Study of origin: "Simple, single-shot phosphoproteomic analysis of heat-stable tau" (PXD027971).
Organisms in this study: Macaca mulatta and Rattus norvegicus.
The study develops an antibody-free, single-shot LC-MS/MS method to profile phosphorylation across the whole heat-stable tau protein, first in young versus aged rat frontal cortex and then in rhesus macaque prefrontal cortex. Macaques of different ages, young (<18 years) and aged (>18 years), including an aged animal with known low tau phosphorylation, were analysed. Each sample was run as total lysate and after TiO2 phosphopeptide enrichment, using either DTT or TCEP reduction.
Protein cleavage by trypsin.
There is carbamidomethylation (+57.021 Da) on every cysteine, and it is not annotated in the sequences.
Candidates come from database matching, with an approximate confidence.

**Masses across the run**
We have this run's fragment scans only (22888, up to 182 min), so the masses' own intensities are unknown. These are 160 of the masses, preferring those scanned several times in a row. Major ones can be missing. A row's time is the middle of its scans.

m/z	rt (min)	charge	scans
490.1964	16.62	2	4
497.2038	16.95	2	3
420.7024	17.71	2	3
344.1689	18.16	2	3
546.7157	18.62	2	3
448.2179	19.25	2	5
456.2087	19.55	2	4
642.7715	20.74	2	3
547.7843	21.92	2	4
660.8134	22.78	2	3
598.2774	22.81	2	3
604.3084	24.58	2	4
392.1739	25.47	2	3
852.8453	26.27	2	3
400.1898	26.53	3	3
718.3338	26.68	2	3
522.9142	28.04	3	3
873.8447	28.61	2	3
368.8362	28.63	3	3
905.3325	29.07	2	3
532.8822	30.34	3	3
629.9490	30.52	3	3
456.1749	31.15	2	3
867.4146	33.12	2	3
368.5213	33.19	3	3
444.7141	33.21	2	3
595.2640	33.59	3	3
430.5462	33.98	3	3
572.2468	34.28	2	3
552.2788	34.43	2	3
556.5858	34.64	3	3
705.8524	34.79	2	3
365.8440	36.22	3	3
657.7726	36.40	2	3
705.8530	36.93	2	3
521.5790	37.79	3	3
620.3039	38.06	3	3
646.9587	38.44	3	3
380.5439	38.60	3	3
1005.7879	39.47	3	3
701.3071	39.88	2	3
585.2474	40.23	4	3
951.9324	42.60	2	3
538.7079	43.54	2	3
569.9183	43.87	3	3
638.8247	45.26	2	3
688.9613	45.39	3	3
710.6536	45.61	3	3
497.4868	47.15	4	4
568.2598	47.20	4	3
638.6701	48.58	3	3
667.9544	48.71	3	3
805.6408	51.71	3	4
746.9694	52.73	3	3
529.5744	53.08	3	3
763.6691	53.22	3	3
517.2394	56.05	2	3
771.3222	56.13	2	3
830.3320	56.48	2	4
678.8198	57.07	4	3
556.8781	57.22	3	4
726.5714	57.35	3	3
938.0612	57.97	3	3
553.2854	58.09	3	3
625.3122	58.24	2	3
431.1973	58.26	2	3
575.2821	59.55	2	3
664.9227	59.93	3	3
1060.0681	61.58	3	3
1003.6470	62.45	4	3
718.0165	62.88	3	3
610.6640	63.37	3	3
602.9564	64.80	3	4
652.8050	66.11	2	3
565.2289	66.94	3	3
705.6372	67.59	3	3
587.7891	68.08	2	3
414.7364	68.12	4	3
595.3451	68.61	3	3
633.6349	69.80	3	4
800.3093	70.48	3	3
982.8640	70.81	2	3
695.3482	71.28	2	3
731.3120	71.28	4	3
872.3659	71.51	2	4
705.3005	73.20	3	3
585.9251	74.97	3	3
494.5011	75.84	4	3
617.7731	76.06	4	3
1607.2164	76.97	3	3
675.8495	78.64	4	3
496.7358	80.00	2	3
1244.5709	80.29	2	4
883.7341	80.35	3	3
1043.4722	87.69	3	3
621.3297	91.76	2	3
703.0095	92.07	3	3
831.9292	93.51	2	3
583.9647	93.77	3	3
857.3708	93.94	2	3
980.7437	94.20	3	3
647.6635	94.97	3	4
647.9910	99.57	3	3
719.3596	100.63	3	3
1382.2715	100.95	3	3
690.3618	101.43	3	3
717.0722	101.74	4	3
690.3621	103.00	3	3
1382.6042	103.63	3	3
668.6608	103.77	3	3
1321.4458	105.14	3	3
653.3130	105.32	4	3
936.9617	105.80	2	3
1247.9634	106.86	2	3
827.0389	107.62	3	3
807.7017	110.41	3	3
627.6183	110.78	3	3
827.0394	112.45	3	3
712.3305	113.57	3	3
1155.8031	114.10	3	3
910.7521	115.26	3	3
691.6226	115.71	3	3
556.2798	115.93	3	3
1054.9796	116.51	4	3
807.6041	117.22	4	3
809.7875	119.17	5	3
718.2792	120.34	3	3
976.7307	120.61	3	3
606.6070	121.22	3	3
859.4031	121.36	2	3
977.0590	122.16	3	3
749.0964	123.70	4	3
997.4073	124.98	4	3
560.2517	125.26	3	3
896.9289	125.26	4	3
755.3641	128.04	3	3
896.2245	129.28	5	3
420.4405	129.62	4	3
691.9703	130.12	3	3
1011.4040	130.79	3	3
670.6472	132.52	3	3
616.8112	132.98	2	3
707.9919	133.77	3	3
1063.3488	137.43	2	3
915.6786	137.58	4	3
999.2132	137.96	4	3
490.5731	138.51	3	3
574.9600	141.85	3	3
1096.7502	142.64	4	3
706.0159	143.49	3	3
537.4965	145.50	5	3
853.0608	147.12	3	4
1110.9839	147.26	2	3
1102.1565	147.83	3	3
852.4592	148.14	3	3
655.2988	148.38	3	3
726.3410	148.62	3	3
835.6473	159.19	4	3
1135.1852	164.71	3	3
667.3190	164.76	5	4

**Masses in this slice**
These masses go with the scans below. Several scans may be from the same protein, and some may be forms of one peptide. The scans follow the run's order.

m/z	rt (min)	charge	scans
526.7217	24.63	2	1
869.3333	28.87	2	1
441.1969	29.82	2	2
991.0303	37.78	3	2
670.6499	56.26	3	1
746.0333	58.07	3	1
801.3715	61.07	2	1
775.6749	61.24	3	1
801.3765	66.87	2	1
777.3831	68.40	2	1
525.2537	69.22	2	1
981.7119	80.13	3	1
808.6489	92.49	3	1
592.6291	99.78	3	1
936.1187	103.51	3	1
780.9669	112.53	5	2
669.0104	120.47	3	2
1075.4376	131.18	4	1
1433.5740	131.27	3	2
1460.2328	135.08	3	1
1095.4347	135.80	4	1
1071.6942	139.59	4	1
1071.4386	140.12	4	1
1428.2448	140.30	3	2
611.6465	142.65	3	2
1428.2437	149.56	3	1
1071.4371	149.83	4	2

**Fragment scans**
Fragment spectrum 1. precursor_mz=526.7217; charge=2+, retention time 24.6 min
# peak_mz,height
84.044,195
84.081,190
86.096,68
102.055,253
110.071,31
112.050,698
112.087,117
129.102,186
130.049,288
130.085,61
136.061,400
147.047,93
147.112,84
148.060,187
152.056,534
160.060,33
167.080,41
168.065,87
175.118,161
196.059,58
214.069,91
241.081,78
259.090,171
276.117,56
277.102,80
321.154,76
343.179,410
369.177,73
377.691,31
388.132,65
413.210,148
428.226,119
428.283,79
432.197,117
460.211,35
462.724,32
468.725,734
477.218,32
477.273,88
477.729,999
First choice: not identified

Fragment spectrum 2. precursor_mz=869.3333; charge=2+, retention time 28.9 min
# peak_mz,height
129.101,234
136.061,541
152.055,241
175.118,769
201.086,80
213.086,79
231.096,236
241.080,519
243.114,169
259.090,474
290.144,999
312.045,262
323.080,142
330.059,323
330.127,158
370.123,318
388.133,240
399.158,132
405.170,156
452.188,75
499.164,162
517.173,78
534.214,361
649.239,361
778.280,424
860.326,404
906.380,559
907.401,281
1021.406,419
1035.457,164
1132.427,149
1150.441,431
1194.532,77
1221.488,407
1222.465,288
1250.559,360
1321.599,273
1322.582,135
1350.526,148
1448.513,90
First choice: EEEEAEDKEDEDDR [confident, 99%]
Source protein: Calreticulin (Calr, P18418, Rattus norvegicus)
Assigned peaks:
| m/z | ion |
|---|---|
| 290.14 | y2 |
| 175.12 | y1 |
| 906.38 | y7 |
| 241.08 | b2-H2O |
| 259.09 | b2 |
| 1150.44 | y9 |
| 778.28 | y6 |
| 1021.41 | y8 |
| 1221.49 | y10 |
| 860.33 | precursor-H2O^2 |
| 534.21 | y4 |
| 649.24 | y5 |
| 370.12 | b3-H2O |
| 388.13 | b3 |
| 231.10 | a2 |
| 499.16 | b4-H2O |
| 330.13 | internal EEA |
| 405.17 | y3 |
| 1132.43 | y9-H2O |
| 1350.53 | y11 |
| 1448.51 | b12 |
| 201.09 | internal EA |
| 517.17 | b4 |

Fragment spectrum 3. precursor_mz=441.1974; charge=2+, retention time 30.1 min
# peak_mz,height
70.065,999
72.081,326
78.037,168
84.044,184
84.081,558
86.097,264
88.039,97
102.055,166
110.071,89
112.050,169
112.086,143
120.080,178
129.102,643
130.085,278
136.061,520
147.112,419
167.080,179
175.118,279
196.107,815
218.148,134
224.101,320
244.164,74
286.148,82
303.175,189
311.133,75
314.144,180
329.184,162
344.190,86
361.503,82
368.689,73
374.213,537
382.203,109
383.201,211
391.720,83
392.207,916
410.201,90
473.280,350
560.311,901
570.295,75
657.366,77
First choice: GS[Phospho]PSVAGAR [confident, 99%]
Source protein: MAP6 domain containing 1 (Map6d1, A0ABK0L8G5, Rattus norvegicus)
Assigned peaks:
| m/z | ion |
|---|---|
| 70.07 | immonium P |
| 392.21 | precursor-H3PO4^2 |
| 560.31 | y6 |
| 374.21 | y4 |
| 473.28 | y5 |
| 72.08 | immonium V |
| 224.10 | b3-H3PO4 |
| 175.12 | y1 |
| 303.18 | y3 |
| 329.18 | y7^2 |
| 112.09 | immonium R-NH3 |
| 410.20 | b5-H3PO4 |
| 286.15 | y3-NH3 |
| 657.37 | y7 |
| 311.13 | b4-H3PO4 |

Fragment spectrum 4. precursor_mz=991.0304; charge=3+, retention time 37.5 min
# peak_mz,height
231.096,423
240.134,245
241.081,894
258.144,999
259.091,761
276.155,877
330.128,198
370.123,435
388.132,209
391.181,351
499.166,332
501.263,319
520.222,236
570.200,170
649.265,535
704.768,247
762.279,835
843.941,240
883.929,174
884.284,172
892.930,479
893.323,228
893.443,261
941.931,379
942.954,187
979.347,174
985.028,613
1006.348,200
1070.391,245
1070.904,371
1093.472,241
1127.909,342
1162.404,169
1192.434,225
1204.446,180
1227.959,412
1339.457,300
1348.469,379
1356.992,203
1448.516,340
Compared with scan 2, this peptide measures about 1233.42 Da heavier. The peaks in common include that scan's b2, b3 and b12.
First choice: EEEEAEDKEDEDDRDEDEDEEDEK [confident, 99%]
Source protein: Calreticulin (Calr, P18418, Rattus norvegicus)
Assigned peaks:
| m/z | ion |
|---|---|
| 258.14 | y2-H2O |
| 241.08 | b2-H2O |
| 276.16 | y2 |
| 762.28 | y12^2 |
| 259.09 | b2 |
| 985.03 | precursor-H2O^3 |
| 649.27 | y5 |
| 370.12 | b3-H2O |
| 231.10 | a2 |
| 1227.96 | y20^2 |
| 1348.47 | b22^2 |
| 391.18 | y3 |
| 1127.91 | y18^2 |
| 1448.52 | b12 |
| 499.17 | b4-H2O |
| 1339.46 | b22-H2O^2 |
| 704.77 | y11^2 |
| 1070.39 | y17^2 |
| 520.22 | y4 |
| 893.32 | y7 |
| 1192.43 | y19^2 |
| 388.13 | b3 |
| 1356.99 | y22^2 |
| 1006.35 | y16^2 |
| 330.13 | internal EEA |
| 1204.45 | b10 |
| 570.20 | b5-H2O |

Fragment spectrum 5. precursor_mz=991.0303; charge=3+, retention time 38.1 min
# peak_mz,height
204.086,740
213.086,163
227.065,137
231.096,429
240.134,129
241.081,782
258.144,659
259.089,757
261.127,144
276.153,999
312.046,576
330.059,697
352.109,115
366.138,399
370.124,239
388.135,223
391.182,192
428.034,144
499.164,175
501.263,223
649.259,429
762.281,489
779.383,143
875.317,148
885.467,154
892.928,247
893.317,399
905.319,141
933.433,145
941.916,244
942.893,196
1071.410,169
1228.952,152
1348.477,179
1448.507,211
The same precursor as scan 4. Shared peaks include scan 4's b3, b12, b22^2, y2, y3, y5, y7 and y12^2.
First choice: EEEEAEDKEDEDDRDEDEDEEDEK [fairly confident, 90%]
Source protein: Calreticulin (Calr, P18418, Rattus norvegicus)
Assigned peaks:
| m/z | ion |
|---|---|
| 276.15 | y2 |
| 241.08 | b2-H2O |
| 259.09 | b2 |
| 258.14 | y2-H2O |
| 762.28 | y12^2 |
| 231.10 | a2 |
| 649.26 | y5 |
| 893.32 | y7 |
| 370.12 | b3-H2O |
| 388.14 | b3 |
| 1448.51 | b12 |
| 391.18 | y3 |
| 1348.48 | b22^2 |
| 499.16 | b4-H2O |
| 1071.41 | b9-H2O |
| 875.32 | y7-H2O |

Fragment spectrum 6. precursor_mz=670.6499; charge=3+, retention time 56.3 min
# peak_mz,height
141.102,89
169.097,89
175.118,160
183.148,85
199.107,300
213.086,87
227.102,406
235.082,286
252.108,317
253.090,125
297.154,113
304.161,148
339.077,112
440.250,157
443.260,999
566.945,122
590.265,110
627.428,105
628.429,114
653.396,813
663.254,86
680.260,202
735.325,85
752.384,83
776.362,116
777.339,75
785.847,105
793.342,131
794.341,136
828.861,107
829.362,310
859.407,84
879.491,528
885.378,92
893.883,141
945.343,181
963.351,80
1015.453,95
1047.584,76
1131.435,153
First choice: SST[Phospho]PSHGQTPAPEPIPAQK [doubtful, 20%]; or S[Phospho]STPSHGQTPAPEPIPAQK [doubtful, 15%]; or SSTPS[Phospho]HGQTPAPEPIPAQK [doubtful, 10%]; or SS[Phospho]TPSHGQTPAPEPIPAQK [doubtful, 10%]
The fragments leave the site open.
Source protein: B-cell CLL/lymphoma 9 protein (Bcl9, A0A8I6GB32, Rattus norvegicus), if the peptide is right
Assigned peaks for the first candidate:
| m/z | ion |
|---|---|
| 443.26 | y4 |
| 653.40 | y6 |
| 879.49 | y8 |
| 945.34 | b9-H2O |
| 440.25 | y8^2 |
| 1131.44 | b11 |
| 297.15 | internal PAQ |
| 963.35 | b9 |
| 1047.58 | y10 |

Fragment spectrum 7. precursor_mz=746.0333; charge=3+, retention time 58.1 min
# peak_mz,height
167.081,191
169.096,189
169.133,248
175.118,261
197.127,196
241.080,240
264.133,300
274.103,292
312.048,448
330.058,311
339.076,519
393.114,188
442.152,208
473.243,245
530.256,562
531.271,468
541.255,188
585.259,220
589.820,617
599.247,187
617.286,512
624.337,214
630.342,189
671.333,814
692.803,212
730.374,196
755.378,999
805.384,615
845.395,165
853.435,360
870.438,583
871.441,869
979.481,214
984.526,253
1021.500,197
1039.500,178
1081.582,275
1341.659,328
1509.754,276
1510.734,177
First choice: ADTGDAPVPAPAGDQKDVPASEK [tentative, 60%]
Source protein: Nucleobindin-1 (Nucb1, Q63083, Rattus norvegicus), if the peptide is right
Assigned peaks:
| m/z | ion |
|---|---|
| 755.38 | y15^2 |
| 671.33 | y13^2 |
| 531.27 | y5 |
| 853.44 | y17^2 |
| 1341.66 | y13 |
| 274.10 | internal DTG |
| 1509.75 | y15 |
| 442.15 | b5-H2O |
| 630.34 | y6 |

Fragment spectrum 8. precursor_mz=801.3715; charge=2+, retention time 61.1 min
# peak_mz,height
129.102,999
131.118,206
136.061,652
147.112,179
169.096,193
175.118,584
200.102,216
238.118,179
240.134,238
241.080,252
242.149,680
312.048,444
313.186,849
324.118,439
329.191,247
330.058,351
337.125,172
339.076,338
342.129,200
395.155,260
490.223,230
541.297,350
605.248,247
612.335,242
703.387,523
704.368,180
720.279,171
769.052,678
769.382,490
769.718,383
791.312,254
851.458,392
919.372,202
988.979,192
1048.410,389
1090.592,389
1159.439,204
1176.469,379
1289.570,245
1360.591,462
First choice: IQALQQ[Deamidated]QADDAEDR [confident, 98%]
Source protein: Tropomyosin alpha-4 chain (Tpm4, P09495, Rattus norvegicus)
Assigned peaks:
| m/z | ion |
|---|---|
| 313.19 | b3 |
| 242.15 | b2 |
| 175.12 | y1 |
| 1360.59 | y12 |
| 1048.41 | y9 |
| 1176.47 | y10 |
| 791.31 | y7 |
| 605.25 | y5 |
| 490.22 | y4 |
| 1159.44 | y10-NH3 |
| 919.37 | y8 |
| 720.28 | y6 |

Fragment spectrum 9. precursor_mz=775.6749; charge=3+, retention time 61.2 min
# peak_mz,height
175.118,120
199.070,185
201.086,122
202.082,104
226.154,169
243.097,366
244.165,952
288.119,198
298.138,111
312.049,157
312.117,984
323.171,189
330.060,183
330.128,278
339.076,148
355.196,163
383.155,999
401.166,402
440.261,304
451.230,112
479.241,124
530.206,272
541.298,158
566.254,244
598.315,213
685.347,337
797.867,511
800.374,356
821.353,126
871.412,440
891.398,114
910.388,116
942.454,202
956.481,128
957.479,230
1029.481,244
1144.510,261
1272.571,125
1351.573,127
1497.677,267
First choice: [Acetyl]-AESAESGGPPGAQDSAADSGPAEPK [confident, 99%]
Source protein: Ubiquilin-1 (Ubqln1, Q9JJP9, Rattus norvegicus)
Assigned peaks:
| m/z | ion |
|---|---|
| 383.16 | b4-H2O |
| 312.12 | b3-H2O |
| 244.17 | y2 |
| 797.87 | y17^2 |
| 871.41 | y9 |
| 401.17 | b4 |
| 243.10 | b2 |
| 800.37 | y8 |
| 685.35 | y7 |
| 330.13 | b3 |
| 530.21 | b5 |
| 1497.68 | y16 |
| 1144.51 | y12 |
| 566.25 | internal PPGAQD |
| 1029.48 | y11 |
| 598.32 | y6 |
| 942.45 | y10 |
| 288.12 | internal ESA |
| 323.17 | internal PPGA |
| 226.15 | y2-H2O |
| 355.20 | y3-H2O |
| 541.30 | y5 |
| 1272.57 | y13 |
| 201.09 | internal AE |
| 451.23 | internal PPGAQ |
| 298.14 | internal PAE |
| 202.08 | internal SGG |

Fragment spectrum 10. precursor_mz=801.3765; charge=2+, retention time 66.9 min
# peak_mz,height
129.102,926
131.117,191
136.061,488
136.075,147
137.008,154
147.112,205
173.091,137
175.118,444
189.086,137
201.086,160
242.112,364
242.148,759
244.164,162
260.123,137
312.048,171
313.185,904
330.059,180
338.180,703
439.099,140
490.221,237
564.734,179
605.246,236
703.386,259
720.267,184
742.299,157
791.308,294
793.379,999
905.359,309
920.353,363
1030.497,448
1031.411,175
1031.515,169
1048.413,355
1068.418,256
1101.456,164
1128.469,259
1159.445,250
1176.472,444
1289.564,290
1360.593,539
Same precursor as scan 8, but 6 min later. A modification may sit on another residue here, which would move the fragments between the two sites. The peaks in common include scan 8's y1, y4, y5, y6, y7, y9, y10 and y12.
First choice: IQALQQQ[Deamidated]ADDAEDR [confident, 98%]
Source protein: Tropomyosin alpha-4 chain (Tpm4, P09495, Rattus norvegicus)
Assigned peaks:
| m/z | ion |
|---|---|
| 313.19 | b3 |
| 242.15 | b2 |
| 1360.59 | y12 |
| 1176.47 | y10 |
| 175.12 | y1 |
| 920.35 | y8 |
| 1048.41 | y9 |
| 791.31 | y7 |
| 1289.56 | y11 |
| 1159.45 | y10-NH3 |
| 490.22 | y4 |
| 605.25 | y5 |
| 720.27 | y6 |
| 201.09 | internal Q[Deamidated]A |
| 173.09 | internal Q[Deamidated]A-CO |

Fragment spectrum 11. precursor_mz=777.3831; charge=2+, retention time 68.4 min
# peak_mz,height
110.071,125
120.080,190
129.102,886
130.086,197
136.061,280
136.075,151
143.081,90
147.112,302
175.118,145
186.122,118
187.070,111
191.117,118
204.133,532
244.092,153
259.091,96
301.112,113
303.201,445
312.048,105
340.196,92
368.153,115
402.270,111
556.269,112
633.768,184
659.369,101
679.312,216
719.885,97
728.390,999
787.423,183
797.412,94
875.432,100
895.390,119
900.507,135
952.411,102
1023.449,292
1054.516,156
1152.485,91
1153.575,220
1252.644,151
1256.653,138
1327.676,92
First choice: KAAS[Phospho]TDLGAGEAVVGK [leaning, 80%]; or KAAST[Phospho]DLGAGEAVVGK [doubtful, 20%]
The fragments leave the site open.
Source protein: R3H domain containing 1 (R3hdm1, F1LNT3, Rattus norvegicus)
Assigned peaks for the first candidate:
| m/z | ion |
|---|---|
| 728.39 | precursor-H3PO4^2 |
| 129.10 | y1-H2O |
| 204.13 | y2 |
| 303.20 | y3 |
| 147.11 | y1 |
| 1153.58 | b13-H3PO4 |
| 130.09 | y1-NH3 |
| 787.42 | y9 |
| 1054.52 | b12-H3PO4 |
| 1252.64 | b14-H3PO4 |
| 1256.65 | y14-H3PO4 |
| 900.51 | y10 |
| 895.39 | b9 |
| 186.12 | y2-H2O |
| 556.27 | b6-H3PO4 |
| 402.27 | y4 |
| 187.07 | internal GE |
| 952.41 | b10 |
| 659.37 | y7 |
| 797.41 | b9-H3PO4 |
| 340.20 | b4-H3PO4 |
| 1327.68 | y15-H3PO4 |
| 1152.49 | b12 |
| 143.08 | internal AA |

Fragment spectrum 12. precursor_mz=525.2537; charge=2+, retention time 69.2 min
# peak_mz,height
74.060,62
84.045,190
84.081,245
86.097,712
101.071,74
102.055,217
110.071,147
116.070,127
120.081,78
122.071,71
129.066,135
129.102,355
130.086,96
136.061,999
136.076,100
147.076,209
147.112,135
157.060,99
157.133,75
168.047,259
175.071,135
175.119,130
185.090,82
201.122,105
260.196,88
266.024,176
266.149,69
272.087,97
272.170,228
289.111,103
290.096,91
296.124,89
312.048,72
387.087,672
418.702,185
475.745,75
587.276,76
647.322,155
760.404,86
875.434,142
First choice: SSDLEEELK [confident, 99%]
Source protein: Tropomyosin alpha-4 chain (Tpm4, P09495, Rattus norvegicus)
Assigned peaks:
| m/z | ion |
|---|---|
| 86.10 | immonium L/I |
| 129.10 | y1-H2O |
| 84.08 | immonium K-NH3 |
| 102.06 | immonium E |
| 147.08 | a2 |
| 84.05 | immonium E-H2O |
| 647.32 | y5 |
| 875.43 | y7 |
| 175.07 | b2 |
| 147.11 | y1 |
| 157.06 | b2-H2O |
| 272.09 | b3-H2O |
| 130.09 | y1-NH3 |
| 290.10 | b3 |
| 260.20 | y2 |
| 760.40 | y6 |

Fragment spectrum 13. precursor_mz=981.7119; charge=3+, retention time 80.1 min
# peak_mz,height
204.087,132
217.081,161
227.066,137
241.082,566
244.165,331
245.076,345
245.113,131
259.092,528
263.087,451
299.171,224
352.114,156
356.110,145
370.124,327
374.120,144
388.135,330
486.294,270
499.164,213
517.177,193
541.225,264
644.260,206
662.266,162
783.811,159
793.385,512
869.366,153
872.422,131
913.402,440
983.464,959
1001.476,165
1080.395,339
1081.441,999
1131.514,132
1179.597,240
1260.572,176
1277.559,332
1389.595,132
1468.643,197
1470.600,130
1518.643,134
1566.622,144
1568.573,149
First choice: unknown

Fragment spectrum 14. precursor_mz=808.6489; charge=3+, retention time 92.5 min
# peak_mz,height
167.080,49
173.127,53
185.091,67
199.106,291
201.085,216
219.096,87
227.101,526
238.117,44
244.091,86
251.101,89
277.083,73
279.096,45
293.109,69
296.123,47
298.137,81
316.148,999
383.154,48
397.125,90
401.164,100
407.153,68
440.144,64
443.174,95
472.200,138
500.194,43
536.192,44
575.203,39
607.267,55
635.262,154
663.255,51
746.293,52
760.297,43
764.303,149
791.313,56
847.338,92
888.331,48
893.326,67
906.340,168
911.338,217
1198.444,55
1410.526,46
First choice: PSSEAYEM[Oxidation]PSEEGYQDYEPEA [fairly confident, 90%]
Source protein: Alpha-synuclein (Snca, P37377, Rattus norvegicus)
Assigned peaks:
| m/z | ion |
|---|---|
| 316.15 | y3 |
| 227.10 | internal EP |
| 199.11 | internal EP-CO |
| 911.34 | b8 |
| 201.09 | y2-H2O |
| 635.26 | b6 |
| 764.30 | b7 |
| 472.20 | b5 |
| 401.16 | b4 |
| 443.17 | internal PSEE |
| 847.34 | b8-CH4SO |
| 251.10 | internal DY-CO |
| 219.10 | y2 |
| 244.09 | internal QD |
| 298.14 | y3-H2O |
| 277.08 | internal EM[Oxidation] |
| 293.11 | internal YE |
| 407.15 | internal YQD |
| 185.09 | b2 |
| 893.33 | b8-H2O |
| 440.14 | internal YEM[Oxidation] |
| 607.27 | a6 |
| 746.29 | b7-H2O |
| 663.26 | internal PSEEGY |
| 167.08 | b2-H2O |
| 383.15 | b4-H2O |
| 1410.53 | b13 |
| 279.10 | internal DY |
| 536.19 | internal QDYE |
| 500.19 | internal PSEEG |

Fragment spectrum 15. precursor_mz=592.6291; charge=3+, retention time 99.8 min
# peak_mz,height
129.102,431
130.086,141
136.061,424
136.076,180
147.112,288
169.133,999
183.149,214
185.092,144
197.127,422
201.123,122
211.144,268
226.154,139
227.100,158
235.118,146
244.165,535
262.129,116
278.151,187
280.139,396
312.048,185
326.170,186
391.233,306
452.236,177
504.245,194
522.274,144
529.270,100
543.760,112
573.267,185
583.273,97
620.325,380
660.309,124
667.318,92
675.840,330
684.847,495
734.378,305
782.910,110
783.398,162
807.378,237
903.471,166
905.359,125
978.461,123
First choice: IPVEGPLS[Phospho]PSRGDFPK [confident, 99%]
Source protein: B-cell CLL/lymphoma 9 protein (Bcl9, A0A8I6GB32, Rattus norvegicus)
Assigned peaks:
| m/z | ion |
|---|---|
| 244.17 | y2 |
| 684.85 | y13-H3PO4^2 |
| 129.10 | y1-H2O |
| 620.33 | y12-H3PO4^2 |
| 391.23 | y3 |
| 734.38 | y14-H3PO4^2 |
| 147.11 | y1 |
| 211.14 | b2 |
| 183.15 | a2 |
| 326.17 | internal PVE |
| 452.24 | y8^2 |
| 903.47 | y8 |
| 130.09 | y1-NH3 |
| 226.15 | y2-H2O |
| 660.31 | y12-H2O^2 |
| 782.91 | y15-H3PO4^2 |
| 583.27 | y10-H2O^2 |

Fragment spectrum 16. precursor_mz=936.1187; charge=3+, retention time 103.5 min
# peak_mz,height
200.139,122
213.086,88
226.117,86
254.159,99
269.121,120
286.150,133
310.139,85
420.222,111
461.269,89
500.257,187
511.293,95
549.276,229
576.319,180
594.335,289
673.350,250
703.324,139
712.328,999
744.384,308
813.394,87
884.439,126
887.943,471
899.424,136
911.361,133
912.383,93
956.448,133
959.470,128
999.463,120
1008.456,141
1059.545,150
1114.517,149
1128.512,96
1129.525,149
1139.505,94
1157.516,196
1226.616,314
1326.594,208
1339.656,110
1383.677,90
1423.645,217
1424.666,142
First choice: LIPPVGS[Phospho]PGSSTPLPPDGTGPNSTPNNR [tentative, 50%]; or LIPPVGSPGSST[Phospho]PLPPDGTGPNSTPNNR [doubtful, 20%]; or LIPPVGSPGSS[Phospho]TPLPPDGTGPNSTPNNR [doubtful, 10%]; or LIPPVGSPGS[Phospho]STPLPPDGTGPNSTPNNR [doubtful, 5%]
The fragments leave the site open.
Source protein: B-cell CLL/lymphoma 9 protein (Bcl9, A0A8I6GB32, Rattus norvegicus)
Assigned peaks for the first candidate:
| m/z | ion |
|---|---|
| 712.33 | y14^2 |
| 1423.65 | y14 |
| 1326.59 | y13 |
| 500.26 | y4 |
| 1114.52 | y11 |
| 703.32 | y14-H2O^2 |
| 899.42 | y8 |
| 956.45 | y9 |
| 269.12 | internal GPN |
| 1383.68 | b14 |
| 310.14 | internal PPD |

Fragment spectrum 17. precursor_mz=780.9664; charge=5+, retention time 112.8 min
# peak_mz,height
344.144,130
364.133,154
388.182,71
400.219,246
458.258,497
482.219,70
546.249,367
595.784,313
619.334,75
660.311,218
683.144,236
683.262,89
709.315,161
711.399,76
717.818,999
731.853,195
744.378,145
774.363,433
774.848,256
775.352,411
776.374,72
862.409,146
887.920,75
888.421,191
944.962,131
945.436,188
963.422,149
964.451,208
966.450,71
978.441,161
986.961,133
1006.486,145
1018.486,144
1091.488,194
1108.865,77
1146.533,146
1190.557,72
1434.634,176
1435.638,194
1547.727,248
First choice: unidentified

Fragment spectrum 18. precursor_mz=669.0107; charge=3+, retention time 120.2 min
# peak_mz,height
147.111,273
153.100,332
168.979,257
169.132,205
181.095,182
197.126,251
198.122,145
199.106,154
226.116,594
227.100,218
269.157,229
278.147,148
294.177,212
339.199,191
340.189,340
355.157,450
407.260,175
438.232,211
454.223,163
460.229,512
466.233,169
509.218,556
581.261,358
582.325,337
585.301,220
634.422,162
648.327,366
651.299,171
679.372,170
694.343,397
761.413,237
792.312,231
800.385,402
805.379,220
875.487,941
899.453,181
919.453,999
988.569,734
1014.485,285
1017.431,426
First choice: KVPEQPPVLPQLDS[Phospho]QHL [confident, 99%]
Source protein: Nucleobindin-1 (Nucb1, Q63083, Rattus norvegicus)
Assigned peaks:
| m/z | ion |
|---|---|
| 919.45 | y8-H3PO4 |
| 875.49 | b8 |
| 988.57 | b9 |
| 226.12 | internal QP |
| 509.22 | y8^2 |
| 460.23 | y8-H3PO4^2 |
| 355.16 | internal PEQ |
| 1017.43 | y8 |
| 694.34 | y6-H3PO4 |
| 648.33 | internal PEQPPV |
| 581.26 | y5-H3PO4 |
| 340.19 | b6^2 |
| 582.33 | b5 |
| 197.13 | internal VP |
| 792.31 | y6 |
| 269.16 | y2 |
| 227.10 | internal PE |
| 294.18 | internal PPV |
| 169.13 | internal VP-CO |
| 339.20 | internal LPQ |
| 407.26 | internal PPVL |
| 679.37 | b6 |
| 466.23 | y4-H3PO4 |
| 454.22 | internal VPEQ |
| 199.11 | internal PE-CO |
| 198.12 | internal QP-CO |

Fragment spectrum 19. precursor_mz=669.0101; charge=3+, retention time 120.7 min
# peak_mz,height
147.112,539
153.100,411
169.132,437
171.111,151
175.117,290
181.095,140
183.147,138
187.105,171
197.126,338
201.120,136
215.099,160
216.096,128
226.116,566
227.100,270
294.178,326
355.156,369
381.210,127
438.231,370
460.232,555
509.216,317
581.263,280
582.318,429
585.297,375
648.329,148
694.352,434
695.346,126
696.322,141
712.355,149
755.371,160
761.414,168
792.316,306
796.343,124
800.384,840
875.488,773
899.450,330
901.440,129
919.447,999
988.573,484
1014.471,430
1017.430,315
The same precursor as scan 18. Shared peaks include scan 18's b5, b8, b9, y6, y8 and y8^2.
First choice: KVPEQPPVLPQLDS[Phospho]QHL [fairly confident, 90%]
Source protein: Nucleobindin-1 (Nucb1, Q63083, Rattus norvegicus)
Assigned peaks:
| m/z | ion |
|---|---|
| 919.45 | y8-H3PO4 |
| 875.49 | b8 |
| 460.23 | y8-H3PO4^2 |
| 988.57 | b9 |
| 694.35 | y6-H3PO4 |
| 582.32 | b5 |
| 355.16 | internal PEQ |
| 294.18 | internal PPV |
| 509.22 | y8^2 |
| 1017.43 | y8 |
| 792.32 | y6 |
| 581.26 | y5-H3PO4 |
| 648.33 | internal PEQPPV |

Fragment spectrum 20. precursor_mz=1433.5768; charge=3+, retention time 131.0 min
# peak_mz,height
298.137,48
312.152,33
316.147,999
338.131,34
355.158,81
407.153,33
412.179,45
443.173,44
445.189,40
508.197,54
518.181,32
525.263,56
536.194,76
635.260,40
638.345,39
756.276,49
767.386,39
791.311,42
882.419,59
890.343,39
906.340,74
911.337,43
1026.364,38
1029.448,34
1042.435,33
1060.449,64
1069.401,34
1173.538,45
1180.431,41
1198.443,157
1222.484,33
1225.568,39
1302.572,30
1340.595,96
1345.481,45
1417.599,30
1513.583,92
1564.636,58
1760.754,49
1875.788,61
First choice: GEEGYPQEGILEDM[Oxidation]PVDPSSEAYEM[Oxidation]PSEEGYQDYEPEA [fairly confident, 90%]
Source protein: Alpha-synuclein (Snca, P37377, Rattus norvegicus)
Assigned peaks:
| m/z | ion |
|---|---|
| 316.15 | y3 |
| 1513.58 | y13 |
| 355.16 | internal PQE |
| 536.19 | b5 |
| 1060.45 | b10 |
| 1875.79 | b17 |
| 1564.64 | b14 |
| 525.26 | internal PQEGI |
| 508.20 | a5 |
| 1760.75 | b16 |
| 298.14 | y3-H2O |
| 412.18 | internal PQEG |
| 1173.54 | b11 |
| 443.17 | internal PSEE |
| 445.19 | y4 |
| 635.26 | internal PSSEAY |
| 638.35 | internal PQEGIL |
| 890.34 | b8 |
| 407.15 | internal YQD |
| 312.15 | internal PVD |
| 1042.44 | b10-H2O |
| 518.18 | b5-H2O |
| 1417.60 | b13 |
| 1302.57 | b12 |

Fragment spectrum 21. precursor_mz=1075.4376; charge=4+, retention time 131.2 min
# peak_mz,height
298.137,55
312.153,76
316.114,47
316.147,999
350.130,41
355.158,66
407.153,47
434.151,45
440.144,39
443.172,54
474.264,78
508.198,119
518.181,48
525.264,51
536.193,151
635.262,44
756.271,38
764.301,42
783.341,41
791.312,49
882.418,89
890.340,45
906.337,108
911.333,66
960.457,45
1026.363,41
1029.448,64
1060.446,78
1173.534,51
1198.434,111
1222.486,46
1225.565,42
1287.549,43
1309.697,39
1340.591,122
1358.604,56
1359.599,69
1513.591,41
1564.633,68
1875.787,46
The same neutral mass as scan 20, at another charge and at about the same time. Recurring here: that scan's b5, b8, b10, b11, b14, b17, y3 and y13.
First choice: GEEGYPQEGILEDM[Oxidation]PVDPSSEAYEM[Oxidation]PSEEGYQDYEPEA [tentative, 60%]
Source protein: Alpha-synuclein (Snca, P37377, Rattus norvegicus), if the peptide is right
Assigned peaks:
| m/z | ion |
|---|---|
| 316.15 | y3 |
| 536.19 | b5 |
| 508.20 | a5 |
| 1060.45 | b10 |
| 312.15 | internal PVD |
| 1564.63 | b14 |
| 355.16 | internal PQE |
| 298.14 | y3-H2O |
| 443.17 | internal PSEE |
| 1173.53 | b11 |
| 525.26 | internal PQEGI |
| 518.18 | b5-H2O |
| 316.11 | b3 |
| 407.15 | internal YQD |
| 1875.79 | b17 |
| 890.34 | b8 |
| 635.26 | internal PSSEAY |
| 350.13 | internal EGY |
| 1513.59 | y13 |
| 440.14 | internal YEM[Oxidation] |

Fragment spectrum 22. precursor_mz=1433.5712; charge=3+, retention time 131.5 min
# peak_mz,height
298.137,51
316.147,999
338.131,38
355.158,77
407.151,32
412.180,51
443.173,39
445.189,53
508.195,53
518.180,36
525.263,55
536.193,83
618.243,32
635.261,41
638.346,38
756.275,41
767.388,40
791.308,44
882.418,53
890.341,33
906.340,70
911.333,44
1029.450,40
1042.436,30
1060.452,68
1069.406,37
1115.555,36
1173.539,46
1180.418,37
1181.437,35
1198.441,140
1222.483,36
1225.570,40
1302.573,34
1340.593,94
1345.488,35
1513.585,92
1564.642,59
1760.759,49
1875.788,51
The same precursor as scan 20. Shared peaks include scan 20's b11, b12, b14, b16, b17, y3, y4 and y13.
First choice: GEEGYPQEGILEDM[Oxidation]PVDPSSEAYEM[Oxidation]PSEEGYQDYEPEA [fairly confident, 90%]
Source protein: Alpha-synuclein (Snca, P37377, Rattus norvegicus)
Assigned peaks:
| m/z | ion |
|---|---|
| 316.15 | y3 |
| 1513.59 | y13 |
| 536.19 | b5 |
| 355.16 | internal PQE |
| 1060.45 | b10 |
| 1564.64 | b14 |
| 525.26 | internal PQEGI |
| 445.19 | y4 |
| 1875.79 | b17 |
| 412.18 | internal PQEG |
| 298.14 | y3-H2O |
| 1760.76 | b16 |
| 1173.54 | b11 |
| 635.26 | internal PSSEAY |
| 443.17 | internal PSEE |
| 638.35 | internal PQEGIL |
| 518.18 | b5-H2O |
| 1302.57 | b12 |
| 890.34 | b8 |
| 407.15 | internal YQD |
| 1042.44 | b10-H2O |

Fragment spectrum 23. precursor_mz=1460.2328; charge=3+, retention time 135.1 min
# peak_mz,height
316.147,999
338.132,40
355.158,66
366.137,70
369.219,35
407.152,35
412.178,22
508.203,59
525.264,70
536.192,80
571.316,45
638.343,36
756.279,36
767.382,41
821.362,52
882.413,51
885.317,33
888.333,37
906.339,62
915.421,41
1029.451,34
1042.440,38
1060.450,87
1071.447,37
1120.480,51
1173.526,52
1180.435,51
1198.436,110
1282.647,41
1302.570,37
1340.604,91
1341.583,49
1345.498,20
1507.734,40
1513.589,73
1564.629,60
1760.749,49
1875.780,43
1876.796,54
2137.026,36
First choice: GEEGYPQEGILEDM[Oxidation]PVDPSS[Phospho]EAYEM[Oxidation]PSEEGYQDYEPEA [doubtful, 30%]; or GEEGYPQEGILEDM[Oxidation]PVDPS[Phospho]SEAYEM[Oxidation]PSEEGYQDYEPEA [doubtful, 30%]; or GEEGYPQEGILEDM[Oxidation]PVDPSSEAY[Phospho]EM[Oxidation]PSEEGYQDYEPEA [doubtful, 20%]
The fragments leave the site open.
Source protein: Alpha-synuclein (Snca, P37377, Rattus norvegicus), if the peptide is right
Assigned peaks for the first candidate:
| m/z | ion |
|---|---|
| 316.15 | y3 |
| 1060.45 | b10 |
| 536.19 | b5 |
| 1513.59 | y13 |
| 525.26 | internal PQEGI |
| 355.16 | internal PQE |
| 1564.63 | b14 |
| 508.20 | a5 |
| 1876.80 | b17 isotope |
| 1173.53 | b11 |
| 1760.75 | b16 |
| 1875.78 | b17 |
| 1042.44 | b10-H2O |
| 1302.57 | b12 |
| 638.34 | internal PQEGIL |
| 407.15 | internal YQD |
| 412.18 | internal PQEG |

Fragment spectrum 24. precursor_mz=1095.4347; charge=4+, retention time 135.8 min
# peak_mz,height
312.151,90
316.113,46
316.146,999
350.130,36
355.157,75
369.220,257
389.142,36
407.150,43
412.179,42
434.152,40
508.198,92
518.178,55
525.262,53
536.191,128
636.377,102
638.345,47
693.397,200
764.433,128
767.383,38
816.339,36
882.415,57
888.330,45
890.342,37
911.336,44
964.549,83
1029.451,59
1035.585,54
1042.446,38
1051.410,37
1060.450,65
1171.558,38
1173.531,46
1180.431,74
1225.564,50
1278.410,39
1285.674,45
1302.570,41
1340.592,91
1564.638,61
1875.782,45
First choice: GEEGYPQEGILEDM[Oxidation]PVDPSSEAYEM[Oxidation]PS[Phospho]EEGYQDYEPEA [doubtful, 15%]; or GEEGYPQEGILEDM[Oxidation]PVDPSSEAYEM[Oxidation]PSEEGY[Phospho]QDYEPEA [doubtful, 10%]; or GEEGYPQEGILEDM[Oxidation]PVDPSS[Phospho]EAYEM[Oxidation]PSEEGYQDYEPEA [doubtful, 10%]; or GEEGYPQEGILEDM[Oxidation]PVDPS[Phospho]SEAYEM[Oxidation]PSEEGYQDYEPEA [doubtful, 10%]
The fragments leave the site open.
Source protein: Alpha-synuclein (Snca, P37377, Rattus norvegicus), if the peptide is right
Assigned peaks for the first candidate:
| m/z | ion |
|---|---|
| 316.15 | y3 |
| 536.19 | b5 |
| 508.20 | a5 |
| 312.15 | internal PVD |
| 355.16 | internal PQE |
| 1060.45 | b10 |
| 1564.64 | b14 |
| 518.18 | b5-H2O |
| 525.26 | internal PQEGI |
| 638.35 | internal PQEGIL |
| 316.11 | b3 |
| 1173.53 | b11 |
| 1875.78 | b17 |
| 407.15 | internal YQD |
| 412.18 | internal PQEG |
| 1302.57 | b12 |
| 1042.45 | b10-H2O |
| 890.34 | b8 |
| 350.13 | internal EGY |

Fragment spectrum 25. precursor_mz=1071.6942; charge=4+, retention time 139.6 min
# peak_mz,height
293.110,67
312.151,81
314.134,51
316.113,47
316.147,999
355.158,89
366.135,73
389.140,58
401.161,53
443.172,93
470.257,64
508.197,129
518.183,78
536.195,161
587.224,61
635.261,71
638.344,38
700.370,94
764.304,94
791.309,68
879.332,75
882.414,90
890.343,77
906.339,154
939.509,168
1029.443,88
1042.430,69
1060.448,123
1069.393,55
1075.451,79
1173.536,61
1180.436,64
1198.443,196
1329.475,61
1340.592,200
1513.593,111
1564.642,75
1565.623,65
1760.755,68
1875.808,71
First choice: GEEGYPQEGILEDM[Oxidation]PVDPSSEAYEMPSEEGYQDYEPEA as its M+1 isotope [fairly confident, 85%]
Source protein: Alpha-synuclein (Snca, P37377, Rattus norvegicus)
Assigned peaks:
| m/z | ion |
|---|---|
| 316.15 | y3 |
| 536.20 | b5 |
| 1060.45 | b10 |
| 1513.59 | y13 |
| 443.17 | internal PSEE |
| 355.16 | internal PQE |
| 312.15 | internal PVD |
| 518.18 | b5-H2O |
| 890.34 | b8 |
| 1564.64 | b14 |
| 635.26 | internal PSSEAY |
| 1875.81 | b17 |
| 1042.43 | b10-H2O |
| 1760.76 | b16 |
| 293.11 | internal YE |
| 1173.54 | b11 |
| 314.13 | internal PSE |
| 316.11 | b3 |
| 638.34 | internal PQEGIL |

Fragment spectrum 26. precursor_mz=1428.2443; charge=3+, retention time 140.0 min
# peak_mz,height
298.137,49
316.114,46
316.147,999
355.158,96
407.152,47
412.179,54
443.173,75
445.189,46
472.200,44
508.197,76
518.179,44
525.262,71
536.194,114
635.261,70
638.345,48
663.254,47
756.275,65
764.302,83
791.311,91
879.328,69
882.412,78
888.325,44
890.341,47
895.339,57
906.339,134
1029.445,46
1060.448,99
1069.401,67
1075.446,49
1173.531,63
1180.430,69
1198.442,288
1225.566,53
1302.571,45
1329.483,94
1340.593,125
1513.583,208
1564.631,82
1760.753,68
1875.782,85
Against scan 22, this peptide measures about 15.98 Da lighter. Recurring here: that scan's b11, b12, b14, b16, b17, y3, y4 and y13.
First choice: GEEGYPQEGILEDM[Oxidation]PVDPSSEAYEMPSEEGYQDYEPEA [fairly confident, 90%]
Source protein: Alpha-synuclein (Snca, P37377, Rattus norvegicus)
Assigned peaks:
| m/z | ion |
|---|---|
| 316.15 | y3 |
| 1513.58 | y13 |
| 536.19 | b5 |
| 1060.45 | b10 |
| 355.16 | internal PQE |
| 1875.78 | b17 |
| 1564.63 | b14 |
| 508.20 | a5 |
| 443.17 | internal PSEE |
| 525.26 | internal PQEGI |
| 635.26 | internal PSSEAY |
| 1760.75 | b16 |
| 1173.53 | b11 |
| 412.18 | internal PQEG |
| 298.14 | y3-H2O |
| 638.35 | internal PQEGIL |
| 407.15 | internal YQD |
| 890.34 | b8 |
| 663.25 | internal PSEEGY |
| 316.11 | b3 |
| 445.19 | y4 |
| 1302.57 | b12 |
| 472.20 | internal PSSEA |
| 518.18 | b5-H2O |

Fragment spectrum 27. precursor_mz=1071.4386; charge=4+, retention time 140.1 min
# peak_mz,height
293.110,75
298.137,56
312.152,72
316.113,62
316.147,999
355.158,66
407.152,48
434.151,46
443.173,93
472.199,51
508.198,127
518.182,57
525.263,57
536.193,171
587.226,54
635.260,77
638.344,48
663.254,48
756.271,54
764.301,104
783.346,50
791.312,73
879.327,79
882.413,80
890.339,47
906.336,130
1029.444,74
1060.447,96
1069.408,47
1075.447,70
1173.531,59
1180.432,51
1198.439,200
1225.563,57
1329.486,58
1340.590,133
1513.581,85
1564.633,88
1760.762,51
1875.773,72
Same neutral mass as scan 26, in a different charge state and at about the same time. Recurring here: scan 26's b8, b10, b11, b14, b16, b17, y3 and y13.
First choice: GEEGYPQEGILEDM[Oxidation]PVDPSSEAYEMPSEEGYQDYEPEA [fairly confident, 90%]
Source protein: Alpha-synuclein (Snca, P37377, Rattus norvegicus)
Assigned peaks:
| m/z | ion |
|---|---|
| 316.15 | y3 |
| 536.19 | b5 |
| 508.20 | a5 |
| 1060.45 | b10 |
| 443.17 | internal PSEE |
| 1564.63 | b14 |
| 1513.58 | y13 |
| 635.26 | internal PSSEAY |
| 293.11 | internal YE |
| 312.15 | internal PVD |
| 1875.77 | b17 |
| 355.16 | internal PQE |
| 316.11 | b3 |
| 1173.53 | b11 |
| 518.18 | b5-H2O |
| 525.26 | internal PQEGI |
| 298.14 | y3-H2O |
| 1760.76 | b16 |
| 472.20 | internal PSSEA |
| 663.25 | internal PSEEGY |
| 638.34 | internal PQEGIL |
| 407.15 | internal YQD |
| 890.34 | b8 |

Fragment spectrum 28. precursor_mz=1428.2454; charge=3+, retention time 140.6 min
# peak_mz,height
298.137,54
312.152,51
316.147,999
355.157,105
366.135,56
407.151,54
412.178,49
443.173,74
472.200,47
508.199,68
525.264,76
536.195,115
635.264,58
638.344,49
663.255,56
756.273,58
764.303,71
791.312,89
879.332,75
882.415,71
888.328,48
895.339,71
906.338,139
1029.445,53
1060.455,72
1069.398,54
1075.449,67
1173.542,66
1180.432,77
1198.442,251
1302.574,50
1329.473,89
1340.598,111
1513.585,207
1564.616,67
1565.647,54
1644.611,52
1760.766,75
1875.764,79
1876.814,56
The same precursor as scan 26. Recurring here: that scan's b10, b11, b12, b14, b16, b17, y3 and y13.
First choice: GEEGYPQEGILEDM[Oxidation]PVDPSSEAYEMPSEEGYQDYEPEA [fairly confident, 85%]
Source protein: Alpha-synuclein (Snca, P37377, Rattus norvegicus)
Assigned peaks:
| m/z | ion |
|---|---|
| 316.15 | y3 |
| 1513.59 | y13 |
| 536.20 | b5 |
| 355.16 | internal PQE |
| 1875.76 | b17 |
| 525.26 | internal PQEGI |
| 1760.77 | b16 |
| 443.17 | internal PSEE |
| 1060.46 | b10 |
| 508.20 | a5 |
| 1564.62 | b14 |
| 1173.54 | b11 |
| 635.26 | internal PSSEAY |
| 663.26 | internal PSEEGY |
| 298.14 | y3-H2O |
| 407.15 | internal YQD |
| 1644.61 | y14 |
| 312.15 | internal PVD |
| 1302.57 | b12 |
| 638.34 | internal PQEGIL |
| 412.18 | internal PQEG |
| 472.20 | internal PSSEA |

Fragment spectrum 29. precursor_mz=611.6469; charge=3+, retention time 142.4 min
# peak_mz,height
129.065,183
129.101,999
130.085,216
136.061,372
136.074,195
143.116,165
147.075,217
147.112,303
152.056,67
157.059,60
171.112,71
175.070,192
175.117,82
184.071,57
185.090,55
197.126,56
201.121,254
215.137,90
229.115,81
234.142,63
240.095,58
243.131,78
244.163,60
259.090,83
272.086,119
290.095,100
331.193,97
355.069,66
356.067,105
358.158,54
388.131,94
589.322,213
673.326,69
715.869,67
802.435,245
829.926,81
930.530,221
Relative to scan 12, the neutral mass is about 783.43 Da heavier. Recurring here: that scan's b2, b3 and y1.
First choice: SSDLEEELKNVTNNLK [confident, 99%]
Source protein: Tropomyosin alpha-4 chain (Tpm4, P09495, Rattus norvegicus)
Assigned peaks:
| m/z | ion |
|---|---|
| 129.10 | y1-H2O |
| 147.11 | y1 |
| 802.44 | y7 |
| 930.53 | y8 |
| 147.08 | a2 |
| 130.09 | y1-NH3 |
| 589.32 | y5 |
| 175.07 | b2 |
| 272.09 | b3-H2O |
| 290.10 | b3 |
| 388.13 | internal EEE |
| 829.93 | y14^2 |
| 673.33 | b12^2 |
| 715.87 | y12^2 |
| 157.06 | b2-H2O |
| 358.16 | internal DLE |

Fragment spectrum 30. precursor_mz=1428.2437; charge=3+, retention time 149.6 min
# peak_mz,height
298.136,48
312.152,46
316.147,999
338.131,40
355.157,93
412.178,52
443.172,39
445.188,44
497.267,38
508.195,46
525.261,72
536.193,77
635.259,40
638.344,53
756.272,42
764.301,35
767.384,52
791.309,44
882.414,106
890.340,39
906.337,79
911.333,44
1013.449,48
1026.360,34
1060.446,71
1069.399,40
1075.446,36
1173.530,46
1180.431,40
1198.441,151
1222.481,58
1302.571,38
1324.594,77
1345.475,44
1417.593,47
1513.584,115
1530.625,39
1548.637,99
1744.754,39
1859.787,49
Same precursor as scan 26, but 10 min later. A modification may sit on another residue here, which would move the fragments between the two sites. Shared peaks include that scan's b5, b8, b10, b11, b12, y3, y4 and y13.
First choice: GEEGYPQEGILEDMPVDPSSEAYEM[Oxidation]PSEEGYQDYEPEA [fairly confident, 90%]
Source protein: Alpha-synuclein (Snca, P37377, Rattus norvegicus)
Assigned peaks:
| m/z | ion |
|---|---|
| 316.15 | y3 |
| 1513.58 | y13 |
| 1548.64 | b14 |
| 355.16 | internal PQE |
| 536.19 | b5 |
| 525.26 | internal PQEGI |
| 1060.45 | b10 |
| 638.34 | internal PQEGIL |
| 412.18 | internal PQEG |
| 1859.79 | b17 |
| 298.14 | y3-H2O |
| 1417.59 | b13 |
| 508.20 | a5 |
| 1173.53 | b11 |
| 312.15 | internal PVD |
| 445.19 | y4 |
| 635.26 | internal PSSEAY |
| 1744.75 | b16 |
| 1530.63 | b14-H2O |
| 443.17 | internal PSEE |
| 890.34 | b8 |
| 1302.57 | b12 |

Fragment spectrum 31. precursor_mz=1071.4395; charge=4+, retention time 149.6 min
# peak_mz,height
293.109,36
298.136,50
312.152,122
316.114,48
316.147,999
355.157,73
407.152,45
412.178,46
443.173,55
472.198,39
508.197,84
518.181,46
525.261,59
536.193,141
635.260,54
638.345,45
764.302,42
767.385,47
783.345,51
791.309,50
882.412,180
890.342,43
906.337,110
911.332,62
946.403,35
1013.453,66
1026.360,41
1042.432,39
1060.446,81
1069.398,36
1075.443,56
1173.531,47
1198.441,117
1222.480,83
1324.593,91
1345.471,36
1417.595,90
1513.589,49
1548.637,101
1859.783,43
Same precursor as scan 27, but 9 min later. A modification may sit on another residue here, which would move the fragments between the two sites. The peaks in common include scan 27's b3, b5, b8, b10, b11, y3 and y13.
First choice: GEEGYPQEGILEDMPVDPSSEAYEM[Oxidation]PSEEGYQDYEPEA [fairly confident, 90%]
Source protein: Alpha-synuclein (Snca, P37377, Rattus norvegicus)
Assigned peaks:
| m/z | ion |
|---|---|
| 316.15 | y3 |
| 536.19 | b5 |
| 312.15 | internal PVD |
| 1548.64 | b14 |
| 1417.60 | b13 |
| 508.20 | a5 |
| 1060.45 | b10 |
| 355.16 | internal PQE |
| 525.26 | internal PQEGI |
| 443.17 | internal PSEE |
| 635.26 | internal PSSEAY |
| 298.14 | y3-H2O |
| 1513.59 | y13 |
| 316.11 | b3 |
| 1173.53 | b11 |
| 518.18 | b5-H2O |
| 412.18 | internal PQEG |
| 407.15 | internal YQD |
| 638.35 | internal PQEGIL |
| 1859.78 | b17 |
| 890.34 | b8 |
| 472.20 | internal PSSEA |
| 1042.43 | b10-H2O |
| 293.11 | internal YE |

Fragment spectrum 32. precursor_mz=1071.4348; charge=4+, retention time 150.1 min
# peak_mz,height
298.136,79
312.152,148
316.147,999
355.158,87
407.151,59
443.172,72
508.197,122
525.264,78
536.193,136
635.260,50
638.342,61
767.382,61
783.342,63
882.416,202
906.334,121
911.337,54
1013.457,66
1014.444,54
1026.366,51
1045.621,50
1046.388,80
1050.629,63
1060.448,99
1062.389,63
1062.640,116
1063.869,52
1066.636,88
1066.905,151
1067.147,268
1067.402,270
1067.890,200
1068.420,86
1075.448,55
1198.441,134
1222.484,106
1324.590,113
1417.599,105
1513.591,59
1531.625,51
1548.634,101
Same neutral mass as scan 30, in a different charge state. The peaks in common include scan 30's b5, b10, b13, b14, y3 and y13.
First choice: GEEGYPQEGILEDMPVDPSSEAYEM[Oxidation]PSEEGYQDYEPEA [tentative, 55%]
Source protein: Alpha-synuclein (Snca, P37377, Rattus norvegicus), if the peptide is right
Assigned peaks:
| m/z | ion |
|---|---|
| 316.15 | y3 |
| 312.15 | internal PVD |
| 536.19 | b5 |
| 508.20 | a5 |
| 1417.60 | b13 |
| 1548.63 | b14 |
| 1060.45 | b10 |
| 355.16 | internal PQE |
| 298.14 | y3-H2O |
| 525.26 | internal PQEGI |
| 443.17 | internal PSEE |
| 638.34 | internal PQEGIL |
| 407.15 | internal YQD |
| 1513.59 | y13 |
| 1531.63 | b14-NH3 |
| 635.26 | internal PSSEAY |

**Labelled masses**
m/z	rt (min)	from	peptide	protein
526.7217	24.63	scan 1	no label	-
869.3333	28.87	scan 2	EEEEAEDKEDEDDR	Calr
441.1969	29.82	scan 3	GS[Phospho]PSVAGAR	Map6d1
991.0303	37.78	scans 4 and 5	EEEEAEDKEDEDDRDEDEDEEDEK	Calr
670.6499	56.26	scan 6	SST[Phospho]PSHGQTPAPEPIPAQK (only a guess)	Bcl9, if the peptide is right
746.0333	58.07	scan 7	ADTGDAPVPAPAGDQKDVPASEK (uncertain)	Nucb1, if the peptide is right
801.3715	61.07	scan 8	IQALQQ[Deamidated]QADDAEDR	Tpm4
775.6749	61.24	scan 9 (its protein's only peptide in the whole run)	[Acetyl]-AESAESGGPPGAQDSAADSGPAEPK	Ubqln1 (rests on one peptide)
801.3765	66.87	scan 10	IQALQQQ[Deamidated]ADDAEDR	Tpm4
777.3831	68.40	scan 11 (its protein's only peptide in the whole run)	KAAS[Phospho]TDLGAGEAVVGK (site uncertain)	R3hdm1 (rests on one peptide)
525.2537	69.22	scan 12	SSDLEEELK	Tpm4
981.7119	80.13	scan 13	no label	-
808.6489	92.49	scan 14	PSSEAYEM[Oxidation]PSEEGYQDYEPEA	Snca
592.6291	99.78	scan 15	IPVEGPLS[Phospho]PSRGDFPK	Bcl9
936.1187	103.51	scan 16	LIPPVGS[Phospho]PGSSTPLPPDGTGPNSTPNNR (site uncertain)	Bcl9
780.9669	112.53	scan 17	no label	-
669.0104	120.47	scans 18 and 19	KVPEQPPVLPQLDS[Phospho]QHL	Nucb1
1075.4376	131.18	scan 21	GEEGYPQEGILEDM[Oxidation]PVDPSSEAYEM[Oxidation]PSEEGYQDYEPEA (uncertain)	Snca, if the peptide is right
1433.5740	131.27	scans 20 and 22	GEEGYPQEGILEDM[Oxidation]PVDPSSEAYEM[Oxidation]PSEEGYQDYEPEA	Snca
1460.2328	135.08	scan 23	GEEGYPQEGILEDM[Oxidation]PVDPSS[Phospho]EAYEM[Oxidation]PSEEGYQDYEPEA (only a guess)	Snca, if the peptide is right
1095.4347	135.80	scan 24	GEEGYPQEGILEDM[Oxidation]PVDPSSEAYEM[Oxidation]PS[Phospho]EEGYQDYEPEA (only a guess)	Snca, if the peptide is right
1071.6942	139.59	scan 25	GEEGYPQEGILEDM[Oxidation]PVDPSSEAYEMPSEEGYQDYEPEA as its M+1 isotope	Snca
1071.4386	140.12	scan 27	GEEGYPQEGILEDM[Oxidation]PVDPSSEAYEMPSEEGYQDYEPEA	Snca
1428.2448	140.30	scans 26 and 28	GEEGYPQEGILEDM[Oxidation]PVDPSSEAYEMPSEEGYQDYEPEA	Snca
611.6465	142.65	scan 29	SSDLEEELKNVTNNLK	Tpm4
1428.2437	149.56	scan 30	GEEGYPQEGILEDMPVDPSSEAYEM[Oxidation]PSEEGYQDYEPEA	Snca
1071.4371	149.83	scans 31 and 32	GEEGYPQEGILEDMPVDPSSEAYEM[Oxidation]PSEEGYQDYEPEA	Snca

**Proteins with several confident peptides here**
- Scans 2, 4 and 5: 2 peptides of Calreticulin (Calr, P18418, Rattus norvegicus). These scans cover residues 378-401 of its 416 residues.
- Scans 8, 10, 12 and 29: 3 peptides of Tropomyosin alpha-4 chain (Tpm4, P09495, Rattus norvegicus). These scans cover residues 14-27 and 154-169 of its 248 residues.
- Scans 14, 20, 22, 25, 26, 27, 28, 30 and 31: 2 peptides of Alpha-synuclein (Snca, P37377, Rattus norvegicus). These scans cover residues 103-140 of its 140 residues. Scans 21, 23, 24 and 32 may belong here too.
- Scans 15 and 16: 2 peptides of B-cell CLL/lymphoma 9 protein (Bcl9, A0A8I6GB32, Rattus norvegicus). These scans cover residues 285-312 and 679-694 of its 1425 residues. Scan 6 may belong here too.